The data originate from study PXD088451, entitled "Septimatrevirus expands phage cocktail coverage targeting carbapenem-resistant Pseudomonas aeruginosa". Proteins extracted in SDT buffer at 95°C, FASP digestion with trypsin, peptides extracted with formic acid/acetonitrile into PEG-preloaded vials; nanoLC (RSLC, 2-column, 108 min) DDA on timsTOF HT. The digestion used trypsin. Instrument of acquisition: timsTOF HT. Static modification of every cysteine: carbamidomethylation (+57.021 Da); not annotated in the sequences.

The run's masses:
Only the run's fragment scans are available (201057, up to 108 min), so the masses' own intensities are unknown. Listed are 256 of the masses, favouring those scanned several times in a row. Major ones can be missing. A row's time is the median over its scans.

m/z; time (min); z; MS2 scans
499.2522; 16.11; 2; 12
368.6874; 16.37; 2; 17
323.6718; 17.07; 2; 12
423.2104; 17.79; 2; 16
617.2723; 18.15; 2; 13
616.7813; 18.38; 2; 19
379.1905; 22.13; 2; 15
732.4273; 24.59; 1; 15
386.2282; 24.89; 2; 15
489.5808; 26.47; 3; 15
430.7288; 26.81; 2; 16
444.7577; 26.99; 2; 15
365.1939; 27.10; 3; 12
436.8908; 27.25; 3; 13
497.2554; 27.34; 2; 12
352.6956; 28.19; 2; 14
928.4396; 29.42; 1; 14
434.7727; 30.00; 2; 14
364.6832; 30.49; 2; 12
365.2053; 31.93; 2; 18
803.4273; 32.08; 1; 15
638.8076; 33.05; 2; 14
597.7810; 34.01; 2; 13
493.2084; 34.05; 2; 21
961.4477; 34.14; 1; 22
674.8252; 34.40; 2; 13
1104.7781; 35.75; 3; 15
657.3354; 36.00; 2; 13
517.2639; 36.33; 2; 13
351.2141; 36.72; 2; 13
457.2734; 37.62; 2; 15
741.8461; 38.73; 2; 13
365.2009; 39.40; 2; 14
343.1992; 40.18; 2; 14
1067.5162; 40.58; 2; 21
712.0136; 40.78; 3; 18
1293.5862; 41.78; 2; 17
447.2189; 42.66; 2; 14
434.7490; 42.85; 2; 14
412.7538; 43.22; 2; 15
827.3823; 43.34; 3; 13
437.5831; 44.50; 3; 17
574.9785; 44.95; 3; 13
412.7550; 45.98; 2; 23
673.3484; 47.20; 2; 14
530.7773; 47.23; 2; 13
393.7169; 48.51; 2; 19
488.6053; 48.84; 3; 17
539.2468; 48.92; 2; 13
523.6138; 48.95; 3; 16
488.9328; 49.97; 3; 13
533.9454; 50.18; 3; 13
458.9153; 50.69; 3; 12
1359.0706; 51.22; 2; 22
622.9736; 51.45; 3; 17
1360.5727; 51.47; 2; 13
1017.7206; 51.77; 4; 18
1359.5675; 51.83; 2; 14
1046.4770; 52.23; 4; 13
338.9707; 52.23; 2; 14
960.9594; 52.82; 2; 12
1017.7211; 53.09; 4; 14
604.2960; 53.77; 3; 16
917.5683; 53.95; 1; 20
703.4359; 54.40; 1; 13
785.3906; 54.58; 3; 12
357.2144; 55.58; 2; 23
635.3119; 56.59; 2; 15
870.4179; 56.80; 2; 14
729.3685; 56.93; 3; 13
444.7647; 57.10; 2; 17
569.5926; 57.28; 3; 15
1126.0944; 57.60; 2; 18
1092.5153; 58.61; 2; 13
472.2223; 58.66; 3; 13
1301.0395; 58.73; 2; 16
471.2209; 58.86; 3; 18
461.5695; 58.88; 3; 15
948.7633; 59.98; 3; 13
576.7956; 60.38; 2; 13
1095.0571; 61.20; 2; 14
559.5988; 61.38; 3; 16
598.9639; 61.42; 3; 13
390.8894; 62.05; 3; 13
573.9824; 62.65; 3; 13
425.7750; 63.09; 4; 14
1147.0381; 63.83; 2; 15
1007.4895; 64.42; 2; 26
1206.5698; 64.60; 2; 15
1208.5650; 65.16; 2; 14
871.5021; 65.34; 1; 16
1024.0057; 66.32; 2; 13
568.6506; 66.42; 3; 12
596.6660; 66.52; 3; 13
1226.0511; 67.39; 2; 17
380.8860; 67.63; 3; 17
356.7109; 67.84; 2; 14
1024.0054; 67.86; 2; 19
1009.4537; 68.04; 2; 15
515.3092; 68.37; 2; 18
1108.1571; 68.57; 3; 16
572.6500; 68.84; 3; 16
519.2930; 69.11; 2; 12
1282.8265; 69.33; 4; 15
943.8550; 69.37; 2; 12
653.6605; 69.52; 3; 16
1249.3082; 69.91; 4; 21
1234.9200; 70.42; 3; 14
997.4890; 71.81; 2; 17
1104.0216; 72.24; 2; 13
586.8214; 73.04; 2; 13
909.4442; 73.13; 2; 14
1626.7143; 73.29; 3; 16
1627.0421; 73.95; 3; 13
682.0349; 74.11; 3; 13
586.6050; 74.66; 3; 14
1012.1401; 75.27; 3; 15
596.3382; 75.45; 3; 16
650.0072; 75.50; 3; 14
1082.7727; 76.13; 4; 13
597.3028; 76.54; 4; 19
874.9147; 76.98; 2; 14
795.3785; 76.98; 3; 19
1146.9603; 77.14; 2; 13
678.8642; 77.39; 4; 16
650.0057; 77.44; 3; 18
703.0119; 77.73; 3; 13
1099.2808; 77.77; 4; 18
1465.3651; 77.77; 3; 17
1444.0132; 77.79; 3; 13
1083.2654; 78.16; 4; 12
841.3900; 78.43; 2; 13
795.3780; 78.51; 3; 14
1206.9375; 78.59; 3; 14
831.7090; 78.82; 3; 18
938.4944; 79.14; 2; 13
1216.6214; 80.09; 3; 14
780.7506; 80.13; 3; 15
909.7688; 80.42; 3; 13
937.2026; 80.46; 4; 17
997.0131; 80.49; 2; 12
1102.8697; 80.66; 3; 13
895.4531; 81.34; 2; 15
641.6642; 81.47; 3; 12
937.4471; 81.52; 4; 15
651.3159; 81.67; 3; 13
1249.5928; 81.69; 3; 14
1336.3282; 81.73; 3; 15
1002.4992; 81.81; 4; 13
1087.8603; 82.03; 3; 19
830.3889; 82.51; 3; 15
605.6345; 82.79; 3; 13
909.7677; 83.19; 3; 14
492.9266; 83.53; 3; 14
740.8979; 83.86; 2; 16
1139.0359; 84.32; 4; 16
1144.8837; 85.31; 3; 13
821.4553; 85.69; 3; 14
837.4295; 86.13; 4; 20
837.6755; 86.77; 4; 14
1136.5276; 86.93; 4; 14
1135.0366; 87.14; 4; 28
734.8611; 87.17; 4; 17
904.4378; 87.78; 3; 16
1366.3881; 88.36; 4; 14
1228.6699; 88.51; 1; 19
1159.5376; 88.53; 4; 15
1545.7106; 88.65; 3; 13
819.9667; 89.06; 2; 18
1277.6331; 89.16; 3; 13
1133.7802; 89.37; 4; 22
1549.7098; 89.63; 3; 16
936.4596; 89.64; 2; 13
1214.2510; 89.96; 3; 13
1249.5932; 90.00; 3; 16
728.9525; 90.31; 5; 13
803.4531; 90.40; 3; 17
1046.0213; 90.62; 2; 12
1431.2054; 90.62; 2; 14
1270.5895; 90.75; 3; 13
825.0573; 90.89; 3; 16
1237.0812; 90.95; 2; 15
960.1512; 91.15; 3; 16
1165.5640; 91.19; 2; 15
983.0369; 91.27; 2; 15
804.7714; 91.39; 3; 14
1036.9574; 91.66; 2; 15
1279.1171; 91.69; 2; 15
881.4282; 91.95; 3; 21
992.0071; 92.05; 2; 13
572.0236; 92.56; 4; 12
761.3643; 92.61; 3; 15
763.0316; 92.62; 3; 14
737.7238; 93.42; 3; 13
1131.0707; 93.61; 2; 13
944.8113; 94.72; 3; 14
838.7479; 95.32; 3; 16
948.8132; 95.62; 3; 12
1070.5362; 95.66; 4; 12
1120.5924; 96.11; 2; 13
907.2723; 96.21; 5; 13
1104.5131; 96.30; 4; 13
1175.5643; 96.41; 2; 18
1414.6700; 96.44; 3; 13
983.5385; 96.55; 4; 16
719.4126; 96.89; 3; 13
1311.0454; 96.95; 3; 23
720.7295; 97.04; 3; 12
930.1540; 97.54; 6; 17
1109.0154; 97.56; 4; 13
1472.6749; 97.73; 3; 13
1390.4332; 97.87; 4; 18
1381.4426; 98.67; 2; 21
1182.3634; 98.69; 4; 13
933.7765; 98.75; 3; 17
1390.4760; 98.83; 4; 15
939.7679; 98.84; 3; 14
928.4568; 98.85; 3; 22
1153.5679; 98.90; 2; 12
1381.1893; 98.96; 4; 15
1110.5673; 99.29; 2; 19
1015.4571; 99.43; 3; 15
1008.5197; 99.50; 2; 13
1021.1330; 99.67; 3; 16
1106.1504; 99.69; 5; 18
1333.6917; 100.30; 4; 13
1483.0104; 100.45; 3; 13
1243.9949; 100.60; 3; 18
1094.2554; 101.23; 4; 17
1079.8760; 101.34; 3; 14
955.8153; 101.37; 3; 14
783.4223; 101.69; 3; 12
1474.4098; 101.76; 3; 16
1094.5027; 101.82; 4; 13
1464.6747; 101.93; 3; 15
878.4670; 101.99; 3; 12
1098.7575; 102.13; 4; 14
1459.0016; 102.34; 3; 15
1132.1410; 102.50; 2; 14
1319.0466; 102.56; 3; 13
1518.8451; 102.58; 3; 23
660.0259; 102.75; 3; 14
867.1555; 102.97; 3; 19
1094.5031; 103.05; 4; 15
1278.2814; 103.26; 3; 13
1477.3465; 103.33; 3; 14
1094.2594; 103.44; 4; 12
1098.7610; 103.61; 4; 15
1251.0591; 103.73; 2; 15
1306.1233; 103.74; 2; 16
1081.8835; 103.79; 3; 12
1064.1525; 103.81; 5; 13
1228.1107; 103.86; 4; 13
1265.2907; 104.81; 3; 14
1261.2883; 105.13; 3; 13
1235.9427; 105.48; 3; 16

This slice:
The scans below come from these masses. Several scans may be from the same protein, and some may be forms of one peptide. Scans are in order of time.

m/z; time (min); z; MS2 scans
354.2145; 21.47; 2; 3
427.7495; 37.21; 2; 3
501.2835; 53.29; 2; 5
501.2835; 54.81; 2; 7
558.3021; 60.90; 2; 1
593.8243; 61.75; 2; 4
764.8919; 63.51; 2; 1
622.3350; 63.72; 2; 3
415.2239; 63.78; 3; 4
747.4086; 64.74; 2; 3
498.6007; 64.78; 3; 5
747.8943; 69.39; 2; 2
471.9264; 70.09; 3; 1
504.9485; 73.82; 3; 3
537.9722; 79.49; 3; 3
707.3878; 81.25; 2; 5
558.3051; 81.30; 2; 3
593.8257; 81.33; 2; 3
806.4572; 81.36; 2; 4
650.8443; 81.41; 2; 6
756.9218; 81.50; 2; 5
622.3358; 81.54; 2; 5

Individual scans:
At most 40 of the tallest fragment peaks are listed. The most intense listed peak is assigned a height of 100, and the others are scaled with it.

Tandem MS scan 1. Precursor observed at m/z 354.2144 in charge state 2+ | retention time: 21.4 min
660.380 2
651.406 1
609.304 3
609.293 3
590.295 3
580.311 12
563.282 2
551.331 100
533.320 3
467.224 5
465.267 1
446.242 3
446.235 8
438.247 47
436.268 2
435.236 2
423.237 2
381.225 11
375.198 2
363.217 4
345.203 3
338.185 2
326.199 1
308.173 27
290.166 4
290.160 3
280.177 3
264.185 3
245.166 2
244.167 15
Suggested sequence: GVLGHPK (confidence 98%)
From: Virion protein (A0A6M4B7P5, Pseudomonas phage Epa15)
Fragment ions:
244.167,y2+
308.173,internal LGH
345.203,precursor-H2O++
363.217,y3-H2O+
381.225,y3+
438.247,y4+
551.331,y5+

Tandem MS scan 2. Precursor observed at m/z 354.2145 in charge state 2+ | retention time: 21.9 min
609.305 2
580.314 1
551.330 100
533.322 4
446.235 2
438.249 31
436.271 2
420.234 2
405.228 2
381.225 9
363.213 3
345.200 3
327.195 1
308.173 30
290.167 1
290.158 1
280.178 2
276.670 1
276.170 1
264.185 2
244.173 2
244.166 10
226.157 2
Same precursor as scan 1 and at about the same time. Shared peaks include scan 1's y2+, y3+, y4+ and y5+.
Suggested sequence: GVLGHPK (confidence 99%)
From: Virion protein (A0A6M4B7P5, Pseudomonas phage Epa15)
Fragment ions:
226.157,y2-H2O+
244.166,y2+
276.170,y5++
308.173,internal LGH
363.213,y3-H2O+
381.225,y3+
405.228,internal LGHP
420.234,y4-H2O+
438.249,y4+
551.330,y5+

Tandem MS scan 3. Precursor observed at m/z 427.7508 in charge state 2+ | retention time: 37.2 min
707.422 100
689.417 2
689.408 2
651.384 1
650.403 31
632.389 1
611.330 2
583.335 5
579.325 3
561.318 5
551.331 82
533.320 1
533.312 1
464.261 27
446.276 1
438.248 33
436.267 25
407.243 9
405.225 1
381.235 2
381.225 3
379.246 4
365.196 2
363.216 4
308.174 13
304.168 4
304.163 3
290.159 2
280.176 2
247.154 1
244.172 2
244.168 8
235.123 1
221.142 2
Compared with scan 2, this peptide measures about 147.07 Da heavier. The peaks in common include scan 2's y2+, y3+, y4+ and y5+.
Suggested sequence: FGVLGHPK (confidence 99%)
From: Virion protein (A0A6M4B7P5, Pseudomonas phage Epa15)
Fragment ions:
244.168,y2+
304.168,b3+
308.174,internal LGH
363.216,y3-H2O+
381.225,y3+
405.225,internal LGHP
407.243,internal VLGH
438.248,y4+
551.331,y5+
583.335,a6+
611.330,b6+
650.403,y6+
707.422,y7+

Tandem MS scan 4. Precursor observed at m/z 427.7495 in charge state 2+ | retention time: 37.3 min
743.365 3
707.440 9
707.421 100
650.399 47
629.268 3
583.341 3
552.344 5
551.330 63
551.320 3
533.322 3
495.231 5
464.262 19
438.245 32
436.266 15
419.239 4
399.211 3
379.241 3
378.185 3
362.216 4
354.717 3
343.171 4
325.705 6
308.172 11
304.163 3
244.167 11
The same precursor as scan 3 and at about the same time. The peaks in common include scan 3's b3+, y2+, y4+, y5+, y6+ and y7+.
Suggested sequence: FGVLGHPK (confidence 99%)
From: Virion protein (A0A6M4B7P5, Pseudomonas phage Epa15)
Fragment ions:
244.167,y2+
304.163,b3+
308.172,internal LGH
325.705,y6++
419.239,precursor-NH3++
438.245,y4+
551.330,y5+
650.399,y6+
707.421,y7+

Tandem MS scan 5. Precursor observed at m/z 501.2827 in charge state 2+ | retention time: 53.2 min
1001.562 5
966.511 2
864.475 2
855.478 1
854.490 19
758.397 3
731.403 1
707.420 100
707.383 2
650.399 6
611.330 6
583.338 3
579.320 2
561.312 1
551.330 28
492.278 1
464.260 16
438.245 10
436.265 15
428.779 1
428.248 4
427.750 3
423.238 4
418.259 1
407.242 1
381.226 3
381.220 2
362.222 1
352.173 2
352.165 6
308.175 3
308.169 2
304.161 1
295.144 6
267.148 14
Compared with scan 3, this peptide measures about 147.06 Da heavier. The peaks in common include that scan's y3+, y4+, y5+, y6+ and y7+. Shifted by that mass: that scan's b6+ to 758.397 (b7+ here).
Suggested sequence: FFGVLGHPK (confidence 99%)
From: Virion protein (A0A6M4B7P5, Pseudomonas phage Epa15)
Fragment ions:
267.148,a2+
295.144,b2+
308.169,internal LGH
352.165,b3+
381.226,y3+
407.242,internal VLGH
427.750,y8++
438.245,y4+
492.278,precursor-H2O++
551.330,y5+
650.399,y6+
707.420,y7+
758.397,b7+
854.490,y8+
1001.562,precursor+

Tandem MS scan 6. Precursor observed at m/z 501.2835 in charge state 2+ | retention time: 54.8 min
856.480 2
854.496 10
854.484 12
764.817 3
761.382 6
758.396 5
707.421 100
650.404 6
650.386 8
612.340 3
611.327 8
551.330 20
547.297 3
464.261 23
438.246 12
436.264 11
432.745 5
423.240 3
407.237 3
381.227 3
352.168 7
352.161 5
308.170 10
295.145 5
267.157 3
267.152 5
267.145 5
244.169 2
The same precursor as scan 5, but 2 min later. Recurring here: scan 5's b3+, b7+, y3+, y4+, y5+, y6+, y7+ and y8+.
Suggested sequence: FFGVLGHPK (confidence 99%)
From: Virion protein (A0A6M4B7P5, Pseudomonas phage Epa15)
Fragment ions:
244.169,y2+
267.152,a2+
295.145,b2+
308.170,internal LGH
352.168,b3+
381.227,y3+
438.246,y4+
551.330,y5+
650.404,y6+
707.421,y7+
758.396,b7+
854.484,y8+

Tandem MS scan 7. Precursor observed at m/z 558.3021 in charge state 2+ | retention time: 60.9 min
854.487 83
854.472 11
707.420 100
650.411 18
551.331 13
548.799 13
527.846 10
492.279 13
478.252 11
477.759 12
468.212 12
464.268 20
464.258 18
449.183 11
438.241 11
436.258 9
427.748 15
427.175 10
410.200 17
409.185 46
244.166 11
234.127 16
Against scan 6, the neutral mass is about 114.04 Da heavier. The peaks in common include scan 6's y2+, y4+, y5+, y7+ and y8+. Moved by the same mass: scan 6's b2+ to 409.185 (b3+ here).
Suggested sequence: NFFGVLGHPK (confidence 99%)
From: Virion protein (A0A6M4B7P5, Pseudomonas phage Epa15)
Fragment ions:
234.127,a2+
244.166,y2+
409.185,b3+
427.748,y8++
438.241,y4+
449.183,b4-NH3+
551.331,y5+
707.420,y7+
854.487,y8+

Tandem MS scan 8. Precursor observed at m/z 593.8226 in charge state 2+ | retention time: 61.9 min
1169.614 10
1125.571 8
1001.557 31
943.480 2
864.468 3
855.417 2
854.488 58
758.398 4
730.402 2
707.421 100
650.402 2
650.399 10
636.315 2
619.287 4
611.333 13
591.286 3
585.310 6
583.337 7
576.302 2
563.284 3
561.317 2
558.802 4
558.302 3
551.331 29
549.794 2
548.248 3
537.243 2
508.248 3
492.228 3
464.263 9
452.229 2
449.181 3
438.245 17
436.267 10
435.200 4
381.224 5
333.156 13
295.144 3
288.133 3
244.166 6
Against scan 7, this peptide measures about 71.04 Da heavier. Recurring here: that scan's y2+, y4+, y5+, y7+ and y8+.
Suggested sequence: ANFFGVLGHPK (confidence 99%)
From: Virion protein (A0A6M4B7P5, Pseudomonas phage Epa15)
Fragment ions:
244.166,y2+
295.144,internal FF
333.156,b3+
381.224,y3+
438.245,y4+
537.243,b5+
549.794,y10-NH3++
551.331,y5+
558.302,y10++
585.310,precursor-NH3++
619.287,b6-NH3+
636.315,b6+
650.399,y6+
707.421,y7+
854.488,y8+
943.480,b9+
1001.557,y9+

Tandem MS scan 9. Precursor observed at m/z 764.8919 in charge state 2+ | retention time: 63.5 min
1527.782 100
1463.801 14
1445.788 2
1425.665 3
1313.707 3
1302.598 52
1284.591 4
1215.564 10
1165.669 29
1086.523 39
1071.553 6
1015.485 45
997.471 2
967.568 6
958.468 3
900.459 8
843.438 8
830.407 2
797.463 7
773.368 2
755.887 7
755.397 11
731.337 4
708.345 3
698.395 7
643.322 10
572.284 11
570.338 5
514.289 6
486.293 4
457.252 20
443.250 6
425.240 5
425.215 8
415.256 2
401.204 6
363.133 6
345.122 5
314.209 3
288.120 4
Suggested sequence: AGSM[Oxidation]PTGLVQIPNAR picked at isotope +1 (confidence 80%); alternatively other (confidence 20%)
From: Virion protein (A0A6M4B7P5, Pseudomonas phage Epa15), if the peptide is right
Fragment ions:
345.122,b4-H2O+
363.133,b4+
457.252,y4+
570.338,y5+
698.395,y6+
731.337,b8+
755.397,precursor-H2O++
755.887,precursor-NH3++
797.463,y7+
830.407,b9+
958.468,b10+
967.568,y9+
1071.553,b11+
1165.669,y11+

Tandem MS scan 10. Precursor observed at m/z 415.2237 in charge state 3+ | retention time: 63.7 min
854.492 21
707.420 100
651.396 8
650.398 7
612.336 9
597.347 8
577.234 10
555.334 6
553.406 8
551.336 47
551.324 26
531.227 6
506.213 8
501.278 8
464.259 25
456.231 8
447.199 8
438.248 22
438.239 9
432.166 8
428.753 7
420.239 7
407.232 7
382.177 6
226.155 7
Compared with scan 8, this peptide measures about 57.02 Da heavier. Recurring here: that scan's y4+, y5+, y6+, y7+ and y8+.
Suggested sequence: GANFFGVLGHPK (confidence 99%)
From: Virion protein (A0A6M4B7P5, Pseudomonas phage Epa15)
Fragment ions:
226.155,y2-H2O+
438.248,y4+
501.278,y9++
551.324,y5+
577.234,b6-NH3+
650.398,y6+
707.420,y7+
854.492,y8+

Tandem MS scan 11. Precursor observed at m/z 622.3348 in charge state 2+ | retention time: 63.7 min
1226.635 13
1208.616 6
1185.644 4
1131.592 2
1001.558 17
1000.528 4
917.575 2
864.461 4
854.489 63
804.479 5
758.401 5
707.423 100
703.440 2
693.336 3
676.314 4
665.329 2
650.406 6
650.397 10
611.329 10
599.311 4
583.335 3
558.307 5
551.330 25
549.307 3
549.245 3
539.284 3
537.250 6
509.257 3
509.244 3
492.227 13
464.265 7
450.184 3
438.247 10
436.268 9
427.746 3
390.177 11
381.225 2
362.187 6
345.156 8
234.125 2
The same neutral mass as scan 10, in a different charge state and at about the same time. The peaks in common include scan 10's y4+, y5+, y6+, y7+ and y8+.
Suggested sequence: GANFFGVLGHPK (confidence 99%)
From: Virion protein (A0A6M4B7P5, Pseudomonas phage Epa15)
Fragment ions:
381.225,y3+
390.177,b4+
427.746,y8++
438.247,y4+
537.250,b5+
551.330,y5+
558.307,y10++
650.397,y6+
676.314,b7-NH3+
693.336,b7+
707.423,y7+
854.489,y8+
1001.558,y9+

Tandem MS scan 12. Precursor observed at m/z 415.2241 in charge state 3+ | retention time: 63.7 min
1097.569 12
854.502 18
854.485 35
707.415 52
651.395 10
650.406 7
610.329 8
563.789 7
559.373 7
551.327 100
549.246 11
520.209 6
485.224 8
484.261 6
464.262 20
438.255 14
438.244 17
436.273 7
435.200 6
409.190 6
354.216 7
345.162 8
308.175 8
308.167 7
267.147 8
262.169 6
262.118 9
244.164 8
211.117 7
The same precursor as scan 10 and at about the same time. The peaks in common include that scan's y4+, y5+, y6+, y7+ and y8+.
Suggested sequence: GANFFGVLGHPK (confidence 99%)
From: Virion protein (A0A6M4B7P5, Pseudomonas phage Epa15)
Fragment ions:
211.117,y4-NH3++
244.164,y2+
262.118,internal NF
354.216,y7++
438.244,y4+
520.209,b5-NH3+
551.327,y5+
650.406,y6+
707.415,y7+
854.485,y8+

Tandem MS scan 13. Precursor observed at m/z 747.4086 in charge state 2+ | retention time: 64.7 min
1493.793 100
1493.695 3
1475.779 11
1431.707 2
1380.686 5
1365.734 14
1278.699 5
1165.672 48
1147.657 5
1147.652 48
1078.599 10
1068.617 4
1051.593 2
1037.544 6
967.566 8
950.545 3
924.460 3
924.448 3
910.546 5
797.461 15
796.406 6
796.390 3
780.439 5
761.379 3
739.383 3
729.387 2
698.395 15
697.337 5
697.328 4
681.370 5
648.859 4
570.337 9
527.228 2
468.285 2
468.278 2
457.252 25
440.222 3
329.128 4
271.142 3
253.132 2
Suggested sequence: AGS[Dehydrated]MPTGLVQIPNAR (confidence 90%)
From: Virion protein (A0A6M4B7P5, Pseudomonas phage Epa15)
Fragment ions:
329.128,b4+
440.222,y4-NH3+
457.252,y4+
468.285,internal PTGLV
527.228,b6+
570.337,y5+
648.859,y12++
681.370,y6-NH3+
697.337,b8+
698.395,y6+
780.439,y7-NH3+
796.406,b9+
797.461,y7+
910.546,y8+
924.460,b10+
950.545,y9-NH3+
967.566,y9+
1037.544,b11+
1051.593,y10-NH3+
1068.617,y10+
1147.657,y11-H2O+
1165.672,y11+
1278.699,y12-H2O+
1365.734,y13+
1493.793,precursor+

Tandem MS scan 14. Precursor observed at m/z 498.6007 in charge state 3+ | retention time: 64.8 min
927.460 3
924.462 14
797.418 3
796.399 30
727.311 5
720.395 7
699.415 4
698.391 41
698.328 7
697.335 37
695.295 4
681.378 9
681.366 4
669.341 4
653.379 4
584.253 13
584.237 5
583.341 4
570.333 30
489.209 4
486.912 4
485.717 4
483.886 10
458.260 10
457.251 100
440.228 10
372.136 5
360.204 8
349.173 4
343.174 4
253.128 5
Same neutral mass as scan 13, in a different charge state and at about the same time. Recurring here: scan 13's b8+, b9+, b10+, y4+, y5+ and y6+.
Suggested sequence: AGS[Dehydrated]MPTGLVQIPNAR (confidence 75%); alternatively AGSMPT[Dehydrated]GLVQIPNAR (confidence 10%); alternatively other (confidence 15%)
From: Virion protein (A0A6M4B7P5, Pseudomonas phage Epa15)
Fragment ions (top candidate):
343.174,y3-NH3+
360.204,y3+
440.228,y4-NH3+
457.251,y4+
570.333,y5+
583.341,y11++
584.253,b7+
669.341,a8+
681.366,y6-NH3+
697.335,b8+
698.391,y6+
796.399,b9+
924.462,b10+

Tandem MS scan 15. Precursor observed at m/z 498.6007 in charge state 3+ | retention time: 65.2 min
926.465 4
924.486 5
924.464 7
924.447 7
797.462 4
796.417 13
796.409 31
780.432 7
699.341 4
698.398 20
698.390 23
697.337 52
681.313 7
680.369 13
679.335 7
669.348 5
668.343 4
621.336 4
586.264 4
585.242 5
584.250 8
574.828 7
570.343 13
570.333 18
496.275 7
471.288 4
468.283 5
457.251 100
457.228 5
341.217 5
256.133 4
Suggested sequence: AGSMPT[Dehydrated]GLVQIPNAR (confidence 20%); alternatively AGS[Dehydrated]MPTGLVQIPNAR (confidence 15%); alternatively other (confidence 65%)
From: Virion protein (A0A6M4B7P5, Pseudomonas phage Epa15), if the peptide is right
Fragment ions (top candidate):
341.217,internal LVQ
457.251,y4+
570.333,y5+
584.250,b7+
679.335,b8-H2O+
697.337,b8+
698.398,y6+
780.432,y7-NH3+
796.409,b9+
797.462,y7+
924.464,b10+

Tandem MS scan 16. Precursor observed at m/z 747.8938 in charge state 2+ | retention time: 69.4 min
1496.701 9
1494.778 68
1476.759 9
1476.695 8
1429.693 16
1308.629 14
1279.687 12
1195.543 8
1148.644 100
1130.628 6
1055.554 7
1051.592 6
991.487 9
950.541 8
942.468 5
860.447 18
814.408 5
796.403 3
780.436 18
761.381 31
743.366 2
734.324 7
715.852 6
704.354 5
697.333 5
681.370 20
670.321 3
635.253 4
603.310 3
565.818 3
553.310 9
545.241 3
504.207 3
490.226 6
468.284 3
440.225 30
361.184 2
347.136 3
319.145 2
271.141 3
Suggested sequence: AGSMPTGLVQIPN[Ammonia-loss]AR (confidence 70%); alternatively other (confidence 30%)
From: Virion protein (A0A6M4B7P5, Pseudomonas phage Epa15), if the peptide is right
Fragment ions:
319.145,a4+
347.136,b4+
440.225,y4+
468.284,internal PTGLV
545.241,b6+
553.310,y5+
565.818,y11-H2O++
681.370,y6+
697.333,b8-H2O+
780.436,y7+
796.403,b9-H2O+
814.408,b9+
942.468,b10+
950.541,y9+
1051.592,y10+
1055.554,b11+
1130.628,y11-H2O+
1148.644,y11+
1279.687,y12+
1494.778,precursor+

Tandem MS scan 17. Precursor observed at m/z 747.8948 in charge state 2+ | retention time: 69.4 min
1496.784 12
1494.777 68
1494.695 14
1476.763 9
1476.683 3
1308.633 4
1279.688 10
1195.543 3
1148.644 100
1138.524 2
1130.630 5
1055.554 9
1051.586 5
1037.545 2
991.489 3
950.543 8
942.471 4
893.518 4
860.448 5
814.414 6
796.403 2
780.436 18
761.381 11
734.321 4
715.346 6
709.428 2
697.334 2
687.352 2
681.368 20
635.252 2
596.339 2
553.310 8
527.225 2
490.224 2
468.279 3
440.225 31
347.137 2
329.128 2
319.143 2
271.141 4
Suggested sequence: AGSMPTGLVQIPN[Ammonia-loss]AR (confidence 70%); alternatively other (confidence 30%)
From: Virion protein (A0A6M4B7P5, Pseudomonas phage Epa15), if the peptide is right
Fragment ions:
319.143,a4+
329.128,b4-H2O+
347.137,b4+
440.225,y4+
468.279,internal PTGLV
527.225,b6-H2O+
553.310,y5+
596.339,internal PTGLVQ
681.368,y6+
687.352,a8+
697.334,b8-H2O+
715.346,b8+
780.436,y7+
796.403,b9-H2O+
814.414,b9+
893.518,y8+
942.471,b10+
950.543,y9+
1037.545,b11-H2O+
1051.586,y10+
1055.554,b11+
1130.630,y11-H2O+
1148.644,y11+
1279.688,y12+
1494.777,precursor+

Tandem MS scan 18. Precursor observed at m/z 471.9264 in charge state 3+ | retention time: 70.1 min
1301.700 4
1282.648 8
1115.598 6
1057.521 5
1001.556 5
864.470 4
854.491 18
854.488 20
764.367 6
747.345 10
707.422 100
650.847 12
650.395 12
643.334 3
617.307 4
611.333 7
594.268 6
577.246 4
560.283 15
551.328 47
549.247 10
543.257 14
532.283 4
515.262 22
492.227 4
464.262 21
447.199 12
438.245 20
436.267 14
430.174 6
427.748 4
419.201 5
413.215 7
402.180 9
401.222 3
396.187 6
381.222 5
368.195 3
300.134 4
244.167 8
Compared with scan 11, the neutral mass is about 170.10 Da heavier. The peaks in common include that scan's y3+, y4+, y5+, y6+, y7+, y8+, y8++ and y9+. Shifted by that mass: that scan's b4+ to 560.283 (b6+ here).
Suggested sequence: IGGANFFGVLGHPK (confidence 99%)
From: Virion protein (A0A6M4B7P5, Pseudomonas phage Epa15)
Fragment ions:
244.167,y2+
381.222,y3+
396.187,b5-NH3+
413.215,b5+
427.748,y8++
438.245,y4+
543.257,b6-NH3+
551.328,y5+
560.283,b6+
650.395,y6+
650.847,y13++
707.422,y7+
747.345,b8-NH3+
764.367,b8+
854.488,y8+
1001.556,y9+
1115.598,y10+

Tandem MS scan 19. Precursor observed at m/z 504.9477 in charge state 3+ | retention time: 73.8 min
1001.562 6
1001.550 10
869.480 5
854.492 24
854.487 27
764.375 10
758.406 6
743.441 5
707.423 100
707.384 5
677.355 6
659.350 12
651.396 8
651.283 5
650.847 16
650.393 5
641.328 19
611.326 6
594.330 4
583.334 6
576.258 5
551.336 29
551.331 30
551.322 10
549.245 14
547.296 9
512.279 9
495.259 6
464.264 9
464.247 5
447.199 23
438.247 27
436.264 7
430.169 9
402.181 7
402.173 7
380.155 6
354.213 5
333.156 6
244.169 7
Relative to scan 18, this peptide measures about 99.06 Da heavier. Shared peaks include scan 18's y2+, y4+, y5+, y6+, y7+, y8+, y9+ and y13++. Shifted by that mass: that scan's b5+ to 512.279 (b6+ here), b6+ to 659.350 (b7+ here).
Suggested sequence: VIGGANFFGVLGHPK (confidence 99%)
From: Virion protein (A0A6M4B7P5, Pseudomonas phage Epa15)
Fragment ions:
244.169,y2+
333.156,internal ANF
354.213,y7++
438.247,y4+
495.259,b6-NH3+
512.279,b6+
551.331,y5+
650.393,y6+
650.847,y13++
659.350,b7+
707.384,y14++
707.423,y7+
854.487,y8+
1001.562,y9+

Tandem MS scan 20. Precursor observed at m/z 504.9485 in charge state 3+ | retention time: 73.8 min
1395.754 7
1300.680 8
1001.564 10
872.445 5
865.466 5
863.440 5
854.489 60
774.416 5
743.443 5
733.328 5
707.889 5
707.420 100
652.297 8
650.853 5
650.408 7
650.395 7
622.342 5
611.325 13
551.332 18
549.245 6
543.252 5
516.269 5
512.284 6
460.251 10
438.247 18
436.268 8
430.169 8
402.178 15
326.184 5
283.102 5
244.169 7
Same precursor as scan 19 and at about the same time. The peaks in common include that scan's y2+, y4+, y5+, y6+, y7+, y8+, y9+ and y13++.
Suggested sequence: VIGGANFFGVLGHPK (confidence 99%)
From: Virion protein (A0A6M4B7P5, Pseudomonas phage Epa15)
Fragment ions:
244.169,y2+
438.247,y4+
512.284,b6+
551.332,y5+
622.342,y12++
650.395,y6+
650.853,y13++
707.420,y7+
854.489,y8+
863.440,b9+
1001.564,y9+
1300.680,y13+

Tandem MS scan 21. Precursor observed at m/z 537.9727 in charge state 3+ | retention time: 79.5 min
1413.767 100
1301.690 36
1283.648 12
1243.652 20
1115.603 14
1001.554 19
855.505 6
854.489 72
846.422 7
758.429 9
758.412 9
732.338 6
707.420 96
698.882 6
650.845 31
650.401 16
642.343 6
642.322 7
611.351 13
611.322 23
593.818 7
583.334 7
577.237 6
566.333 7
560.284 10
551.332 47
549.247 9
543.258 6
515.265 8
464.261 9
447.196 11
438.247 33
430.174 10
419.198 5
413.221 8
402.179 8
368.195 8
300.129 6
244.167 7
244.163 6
Against scan 20, the neutral mass is about 99.07 Da heavier. Shared peaks include scan 20's y2+, y4+, y5+, y6+, y7+, y8+, y9+ and y13++. Shifted by that mass: scan 20's b6+ to 611.351 (b7+ here).
Suggested sequence: VVIGGANFFGVLGHPK (confidence 99%)
From: Virion protein (A0A6M4B7P5, Pseudomonas phage Epa15)
Fragment ions:
244.167,y2+
300.129,internal GGAN
438.247,y4+
551.332,y5+
593.818,y11++
611.351,b7+
650.401,y6+
650.845,y13++
698.882,y14-NH3++
707.420,y7+
758.412,b8+
854.489,y8+
1001.554,y9+
1115.603,y10+
1243.652,y12+
1283.648,y13-NH3+
1413.767,y14+

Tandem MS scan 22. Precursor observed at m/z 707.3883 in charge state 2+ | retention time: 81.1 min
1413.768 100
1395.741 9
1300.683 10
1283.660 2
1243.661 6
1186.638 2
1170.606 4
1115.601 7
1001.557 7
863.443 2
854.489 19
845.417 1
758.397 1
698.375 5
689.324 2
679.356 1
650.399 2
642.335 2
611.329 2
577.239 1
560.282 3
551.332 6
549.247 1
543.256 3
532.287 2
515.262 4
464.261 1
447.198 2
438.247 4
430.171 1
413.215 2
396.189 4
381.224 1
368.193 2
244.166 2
Same neutral mass as scan 18, in a different charge state, but 11 min later. Shared peaks include that scan's y2+, y3+, y4+, y5+, y6+, y8+, y9+ and y10+.
Suggested sequence: IGGANFFGVLGHPK (confidence 99%)
From: Virion protein (A0A6M4B7P5, Pseudomonas phage Epa15)
Fragment ions:
244.166,y2+
381.224,y3+
396.189,b5-NH3+
413.215,b5+
438.247,y4+
532.287,a6+
543.256,b6-NH3+
551.332,y5+
560.282,b6+
642.335,y13-NH3++
650.399,y6+
698.375,precursor-H2O++
854.489,y8+
863.443,b9+
1001.557,y9+
1115.601,y10+
1170.606,b12+
1186.638,y11+
1243.661,y12+
1283.660,y13-NH3+
1300.683,y13+
1413.768,precursor+

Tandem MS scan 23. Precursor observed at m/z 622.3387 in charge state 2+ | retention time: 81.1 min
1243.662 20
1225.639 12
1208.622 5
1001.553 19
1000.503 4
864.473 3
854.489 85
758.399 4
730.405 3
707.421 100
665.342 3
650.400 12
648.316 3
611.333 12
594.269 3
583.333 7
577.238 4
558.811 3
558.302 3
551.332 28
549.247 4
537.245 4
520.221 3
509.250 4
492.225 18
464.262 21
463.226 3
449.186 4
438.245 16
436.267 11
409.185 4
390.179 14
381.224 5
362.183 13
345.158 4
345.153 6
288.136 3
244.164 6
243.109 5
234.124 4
Same precursor as scan 11, but 17 min later. Shared peaks include that scan's y3+, y4+, y5+, y6+, y7+, y8+, y9+ and y10++.
Suggested sequence: GANFFGVLGHPK (confidence 99%)
From: Virion protein (A0A6M4B7P5, Pseudomonas phage Epa15)
Fragment ions:
243.109,b3+
244.164,y2+
362.183,a4+
381.224,y3+
390.179,b4+
409.185,internal NFF
438.245,y4+
509.250,a5+
520.221,b5-NH3+
537.245,b5+
551.332,y5+
558.302,y10++
577.238,b6-NH3+
594.269,b6+
650.400,y6+
707.421,y7+
854.489,y8+
1000.503,b10+
1001.553,y9+
1243.662,precursor+

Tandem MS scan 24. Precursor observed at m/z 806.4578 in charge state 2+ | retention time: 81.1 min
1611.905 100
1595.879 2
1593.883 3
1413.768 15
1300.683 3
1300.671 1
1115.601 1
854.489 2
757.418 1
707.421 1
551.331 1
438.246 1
Same neutral mass as scan 21, in a different charge state, but 2 min later. The peaks in common include that scan's y4+, y5+, y7+, y8+, y10+ and y14+.
Suggested sequence: VVIGGANFFGVLGHPK (confidence 90%)
From: Virion protein (A0A6M4B7P5, Pseudomonas phage Epa15)
Fragment ions:
438.246,y4+
551.331,y5+
707.421,y7+
854.489,y8+
1115.601,y10+
1300.683,y13+
1413.768,y14+
1611.905,precursor+

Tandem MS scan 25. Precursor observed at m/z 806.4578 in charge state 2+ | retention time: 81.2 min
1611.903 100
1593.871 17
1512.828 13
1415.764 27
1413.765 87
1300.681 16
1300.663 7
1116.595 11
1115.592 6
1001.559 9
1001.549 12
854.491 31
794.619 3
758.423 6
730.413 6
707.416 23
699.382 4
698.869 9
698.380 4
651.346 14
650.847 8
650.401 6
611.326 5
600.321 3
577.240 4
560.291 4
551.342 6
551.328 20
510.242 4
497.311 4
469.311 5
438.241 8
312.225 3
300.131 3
Same precursor as scan 24 and at about the same time. Recurring here: that scan's y4+, y5+, y7+, y8+, y10+, y13+ and y14+.
Suggested sequence: VVIGGANFFGVLGHPK (confidence 99%)
From: Virion protein (A0A6M4B7P5, Pseudomonas phage Epa15)
Fragment ions:
300.131,internal GGAN
312.225,b3+
438.241,y4+
469.311,a6+
497.311,b6+
551.328,y5+
650.401,y6+
650.847,y13++
698.869,y14-NH3++
707.416,y7+
758.423,b8+
854.491,y8+
1001.559,y9+
1115.592,y10+
1300.681,y13+
1413.765,y14+
1512.828,y15+
1611.903,precursor+

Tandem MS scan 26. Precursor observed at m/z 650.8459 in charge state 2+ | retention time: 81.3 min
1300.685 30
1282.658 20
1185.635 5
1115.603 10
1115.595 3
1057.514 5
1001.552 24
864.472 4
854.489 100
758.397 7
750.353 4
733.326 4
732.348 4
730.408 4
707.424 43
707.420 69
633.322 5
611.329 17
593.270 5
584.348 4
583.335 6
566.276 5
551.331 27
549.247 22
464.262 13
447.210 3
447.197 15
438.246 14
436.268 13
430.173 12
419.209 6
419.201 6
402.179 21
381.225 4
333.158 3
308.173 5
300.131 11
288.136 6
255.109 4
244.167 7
Relative to scan 23, this peptide measures about 57.01 Da heavier. Recurring here: that scan's y2+, y3+, y4+, y5+, y7+, y8+ and y9+. Shifted by that mass: that scan's b3+ to 300.131 (b4+ here), b4+ to 447.197 (b5+ here), b10+ to 1057.514 (b11+ here).
Suggested sequence: GGANFFGVLGHPK (confidence 99%)
From: Virion protein (A0A6M4B7P5, Pseudomonas phage Epa15)
Fragment ions:
244.167,y2+
300.131,b4+
308.173,internal LGH
333.158,internal ANF
381.225,y3+
419.201,a5+
430.173,b5-NH3+
438.246,y4+
447.197,b5+
551.331,y5+
707.420,y7+
732.348,b8-H2O+
733.326,b8-NH3+
750.353,b8+
854.489,y8+
1001.552,y9+
1057.514,b11+
1115.603,y10+
1300.685,precursor+

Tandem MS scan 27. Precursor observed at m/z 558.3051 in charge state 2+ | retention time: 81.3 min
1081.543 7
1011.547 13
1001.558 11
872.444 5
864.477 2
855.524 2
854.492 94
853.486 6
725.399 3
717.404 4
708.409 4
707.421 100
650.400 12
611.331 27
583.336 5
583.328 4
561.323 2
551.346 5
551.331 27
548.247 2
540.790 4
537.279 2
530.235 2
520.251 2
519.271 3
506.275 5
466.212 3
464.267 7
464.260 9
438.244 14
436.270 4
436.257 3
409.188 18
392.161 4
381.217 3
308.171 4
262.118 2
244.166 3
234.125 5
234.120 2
Same precursor as scan 7, but 20 min later. The peaks in common include that scan's b3+, y2+, y4+, y5+, y7+ and y8+.
Suggested sequence: NFFGVLGHPK (confidence 99%)
From: Virion protein (A0A6M4B7P5, Pseudomonas phage Epa15)
Fragment ions:
234.125,a2+
244.166,y2+
262.118,b2+
308.171,internal LGH
392.161,b3-NH3+
409.188,b3+
438.244,y4+
466.212,b4+
548.247,b5-NH3+
551.331,y5+
650.400,y6+
707.421,y7+
854.492,y8+
872.444,b8+
1001.558,y9+

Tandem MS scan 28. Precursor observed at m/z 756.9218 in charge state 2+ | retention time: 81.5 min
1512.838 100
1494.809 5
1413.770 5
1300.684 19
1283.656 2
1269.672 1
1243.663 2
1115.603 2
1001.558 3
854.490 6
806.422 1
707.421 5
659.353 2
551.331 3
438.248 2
Same neutral mass as scan 20, at another charge, but 8 min later. The peaks in common include that scan's y4+, y5+, y7+, y8+, y9+ and y13+.
Suggested sequence: VIGGANFFGVLGHPK (confidence 99%)
From: Virion protein (A0A6M4B7P5, Pseudomonas phage Epa15)
Fragment ions:
438.248,y4+
551.331,y5+
659.353,b7+
707.421,y7+
806.422,b8+
854.490,y8+
1001.558,y9+
1115.603,y10+
1243.663,y12+
1269.672,b13+
1283.656,y13-NH3+
1300.684,y13+
1413.770,y14+
1512.838,precursor+

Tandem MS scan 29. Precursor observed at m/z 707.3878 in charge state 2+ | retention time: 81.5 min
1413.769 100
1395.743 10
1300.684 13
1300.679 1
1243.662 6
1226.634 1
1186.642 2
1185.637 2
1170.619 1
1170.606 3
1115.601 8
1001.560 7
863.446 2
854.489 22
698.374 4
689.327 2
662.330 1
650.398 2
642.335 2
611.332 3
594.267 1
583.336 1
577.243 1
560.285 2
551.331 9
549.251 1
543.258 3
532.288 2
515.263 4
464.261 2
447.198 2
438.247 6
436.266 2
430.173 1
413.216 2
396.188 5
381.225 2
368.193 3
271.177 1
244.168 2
Same precursor as scan 22 and at about the same time. The peaks in common include scan 22's y5+, y6+, y8+, y9+, y10+, y11+, y12+ and y13+.
Suggested sequence: IGGANFFGVLGHPK (confidence 99%)
From: Virion protein (A0A6M4B7P5, Pseudomonas phage Epa15)
Fragment ions:
244.168,y2+
381.225,y3+
396.188,b5-NH3+
413.216,b5+
438.247,y4+
532.288,a6+
543.258,b6-NH3+
551.331,y5+
560.285,b6+
642.335,y13-NH3++
650.398,y6+
854.489,y8+
863.446,b9+
1001.560,y9+
1115.601,y10+
1170.606,b12+
1186.642,y11+
1226.634,y12-NH3+
1243.662,y12+
1300.679,y13+
1413.769,precursor+

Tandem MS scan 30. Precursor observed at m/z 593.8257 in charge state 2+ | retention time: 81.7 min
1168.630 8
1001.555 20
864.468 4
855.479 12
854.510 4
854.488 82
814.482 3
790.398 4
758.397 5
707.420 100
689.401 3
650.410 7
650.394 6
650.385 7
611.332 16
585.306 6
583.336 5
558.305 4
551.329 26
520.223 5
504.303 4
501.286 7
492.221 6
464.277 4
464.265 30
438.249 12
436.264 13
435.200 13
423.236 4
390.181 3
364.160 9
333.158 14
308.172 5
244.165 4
The same precursor as scan 8, but 20 min later. The peaks in common include that scan's y2+, y4+, y5+, y6+, y7+, y8+, y9+ and y10++.
Suggested sequence: ANFFGVLGHPK (confidence 99%)
From: Virion protein (A0A6M4B7P5, Pseudomonas phage Epa15)
Fragment ions:
244.165,y2+
308.172,internal LGH
333.158,b3+
438.249,y4+
501.286,y9++
520.223,b5-NH3+
551.329,y5+
558.305,y10++
585.306,precursor-NH3++
650.394,y6+
707.420,y7+
854.488,y8+
1001.555,y9+

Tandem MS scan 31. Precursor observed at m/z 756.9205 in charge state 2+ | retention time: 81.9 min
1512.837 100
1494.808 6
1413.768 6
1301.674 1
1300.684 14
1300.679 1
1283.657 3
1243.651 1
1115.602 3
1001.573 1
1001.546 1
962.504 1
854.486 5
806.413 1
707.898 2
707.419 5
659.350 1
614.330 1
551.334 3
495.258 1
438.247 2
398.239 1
The same precursor as scan 28 and at about the same time. Recurring here: scan 28's y5+, y7+, y8+, y9+, y10+, y12+, y13+ and y14+.
Suggested sequence: VIGGANFFGVLGHPK (confidence 99%)
From: Virion protein (A0A6M4B7P5, Pseudomonas phage Epa15)
Fragment ions:
398.239,b5+
438.247,y4+
495.258,b6-NH3+
551.334,y5+
659.350,b7+
707.419,y7+
806.413,b8+
854.486,y8+
962.504,b10+
1001.546,y9+
1115.602,y10+
1243.651,y12+
1283.657,y13-NH3+
1300.679,y13+
1301.674,y13+ isotope
1413.768,y14+
1512.837,precursor+

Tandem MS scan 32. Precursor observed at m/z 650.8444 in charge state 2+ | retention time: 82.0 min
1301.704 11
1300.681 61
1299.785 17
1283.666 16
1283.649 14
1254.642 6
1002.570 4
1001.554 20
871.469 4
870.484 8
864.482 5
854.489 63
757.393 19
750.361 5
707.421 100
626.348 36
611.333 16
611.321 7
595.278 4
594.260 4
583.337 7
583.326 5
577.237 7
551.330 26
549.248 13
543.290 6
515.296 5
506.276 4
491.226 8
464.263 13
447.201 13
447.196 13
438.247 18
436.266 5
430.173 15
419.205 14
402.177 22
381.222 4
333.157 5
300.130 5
Same precursor as scan 26. Recurring here: scan 26's b5+, b8+, y3+, y4+, y5+, y7+, y8+ and y9+.
Suggested sequence: GGANFFGVLGHPK (confidence 99%)
From: Virion protein (A0A6M4B7P5, Pseudomonas phage Epa15)
Fragment ions:
300.130,b4+
333.157,internal ANF
381.222,y3+
419.205,a5+
430.173,b5-NH3+
438.247,y4+
447.201,b5+
551.330,y5+
577.237,b6-NH3+
594.260,b6+
707.421,y7+
750.361,b8+
854.489,y8+
1001.554,y9+
1300.681,precursor+

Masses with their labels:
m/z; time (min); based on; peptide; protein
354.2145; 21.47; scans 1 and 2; GVLGHPK; Virion protein (A0A6M4B7P5)
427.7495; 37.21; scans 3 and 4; FGVLGHPK; Virion protein (A0A6M4B7P5)
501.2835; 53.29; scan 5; FFGVLGHPK; Virion protein (A0A6M4B7P5)
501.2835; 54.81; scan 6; FFGVLGHPK; Virion protein (A0A6M4B7P5)
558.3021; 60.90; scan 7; NFFGVLGHPK; Virion protein (A0A6M4B7P5)
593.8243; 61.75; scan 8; ANFFGVLGHPK; Virion protein (A0A6M4B7P5)
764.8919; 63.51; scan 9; AGSM[Oxidation]PTGLVQIPNAR picked at isotope +1 (uncertain); Virion protein (A0A6M4B7P5), if the peptide is right
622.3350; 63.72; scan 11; GANFFGVLGHPK; Virion protein (A0A6M4B7P5)
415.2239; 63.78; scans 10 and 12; GANFFGVLGHPK; Virion protein (A0A6M4B7P5)
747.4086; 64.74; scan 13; AGS[Dehydrated]MPTGLVQIPNAR; Virion protein (A0A6M4B7P5)
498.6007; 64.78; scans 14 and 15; AGS[Dehydrated]MPTGLVQIPNAR (site uncertain); Virion protein (A0A6M4B7P5)
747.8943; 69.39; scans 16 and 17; AGSMPTGLVQIPN[Ammonia-loss]AR (uncertain); Virion protein (A0A6M4B7P5), if the peptide is right
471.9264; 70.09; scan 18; IGGANFFGVLGHPK; Virion protein (A0A6M4B7P5)
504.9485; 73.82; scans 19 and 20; VIGGANFFGVLGHPK; Virion protein (A0A6M4B7P5)
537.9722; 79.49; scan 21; VVIGGANFFGVLGHPK; Virion protein (A0A6M4B7P5)
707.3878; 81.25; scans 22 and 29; IGGANFFGVLGHPK; Virion protein (A0A6M4B7P5)
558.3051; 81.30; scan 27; NFFGVLGHPK; Virion protein (A0A6M4B7P5)
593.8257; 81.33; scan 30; ANFFGVLGHPK; Virion protein (A0A6M4B7P5)
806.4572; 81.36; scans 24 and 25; VVIGGANFFGVLGHPK; Virion protein (A0A6M4B7P5)
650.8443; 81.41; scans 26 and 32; GGANFFGVLGHPK; Virion protein (A0A6M4B7P5)
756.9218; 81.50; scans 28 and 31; VIGGANFFGVLGHPK; Virion protein (A0A6M4B7P5)
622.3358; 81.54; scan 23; GANFFGVLGHPK; Virion protein (A0A6M4B7P5)

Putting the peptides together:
- Scans 1, 2, 3, 4, 5, 6, 7, 8, 10, 11, 12, 13, 14, 18, 19, 20, 21, 22, 23, 24, 25, 26, 27, 28, 29, 30, 31 and 32: 11 peptides of Virion protein (A0A6M4B7P5, Pseudomonas phage Epa15). These scans cover residues 77-92 and 171-185 of its 211 residues. Scans 9, 15, 16 and 17 may belong here too.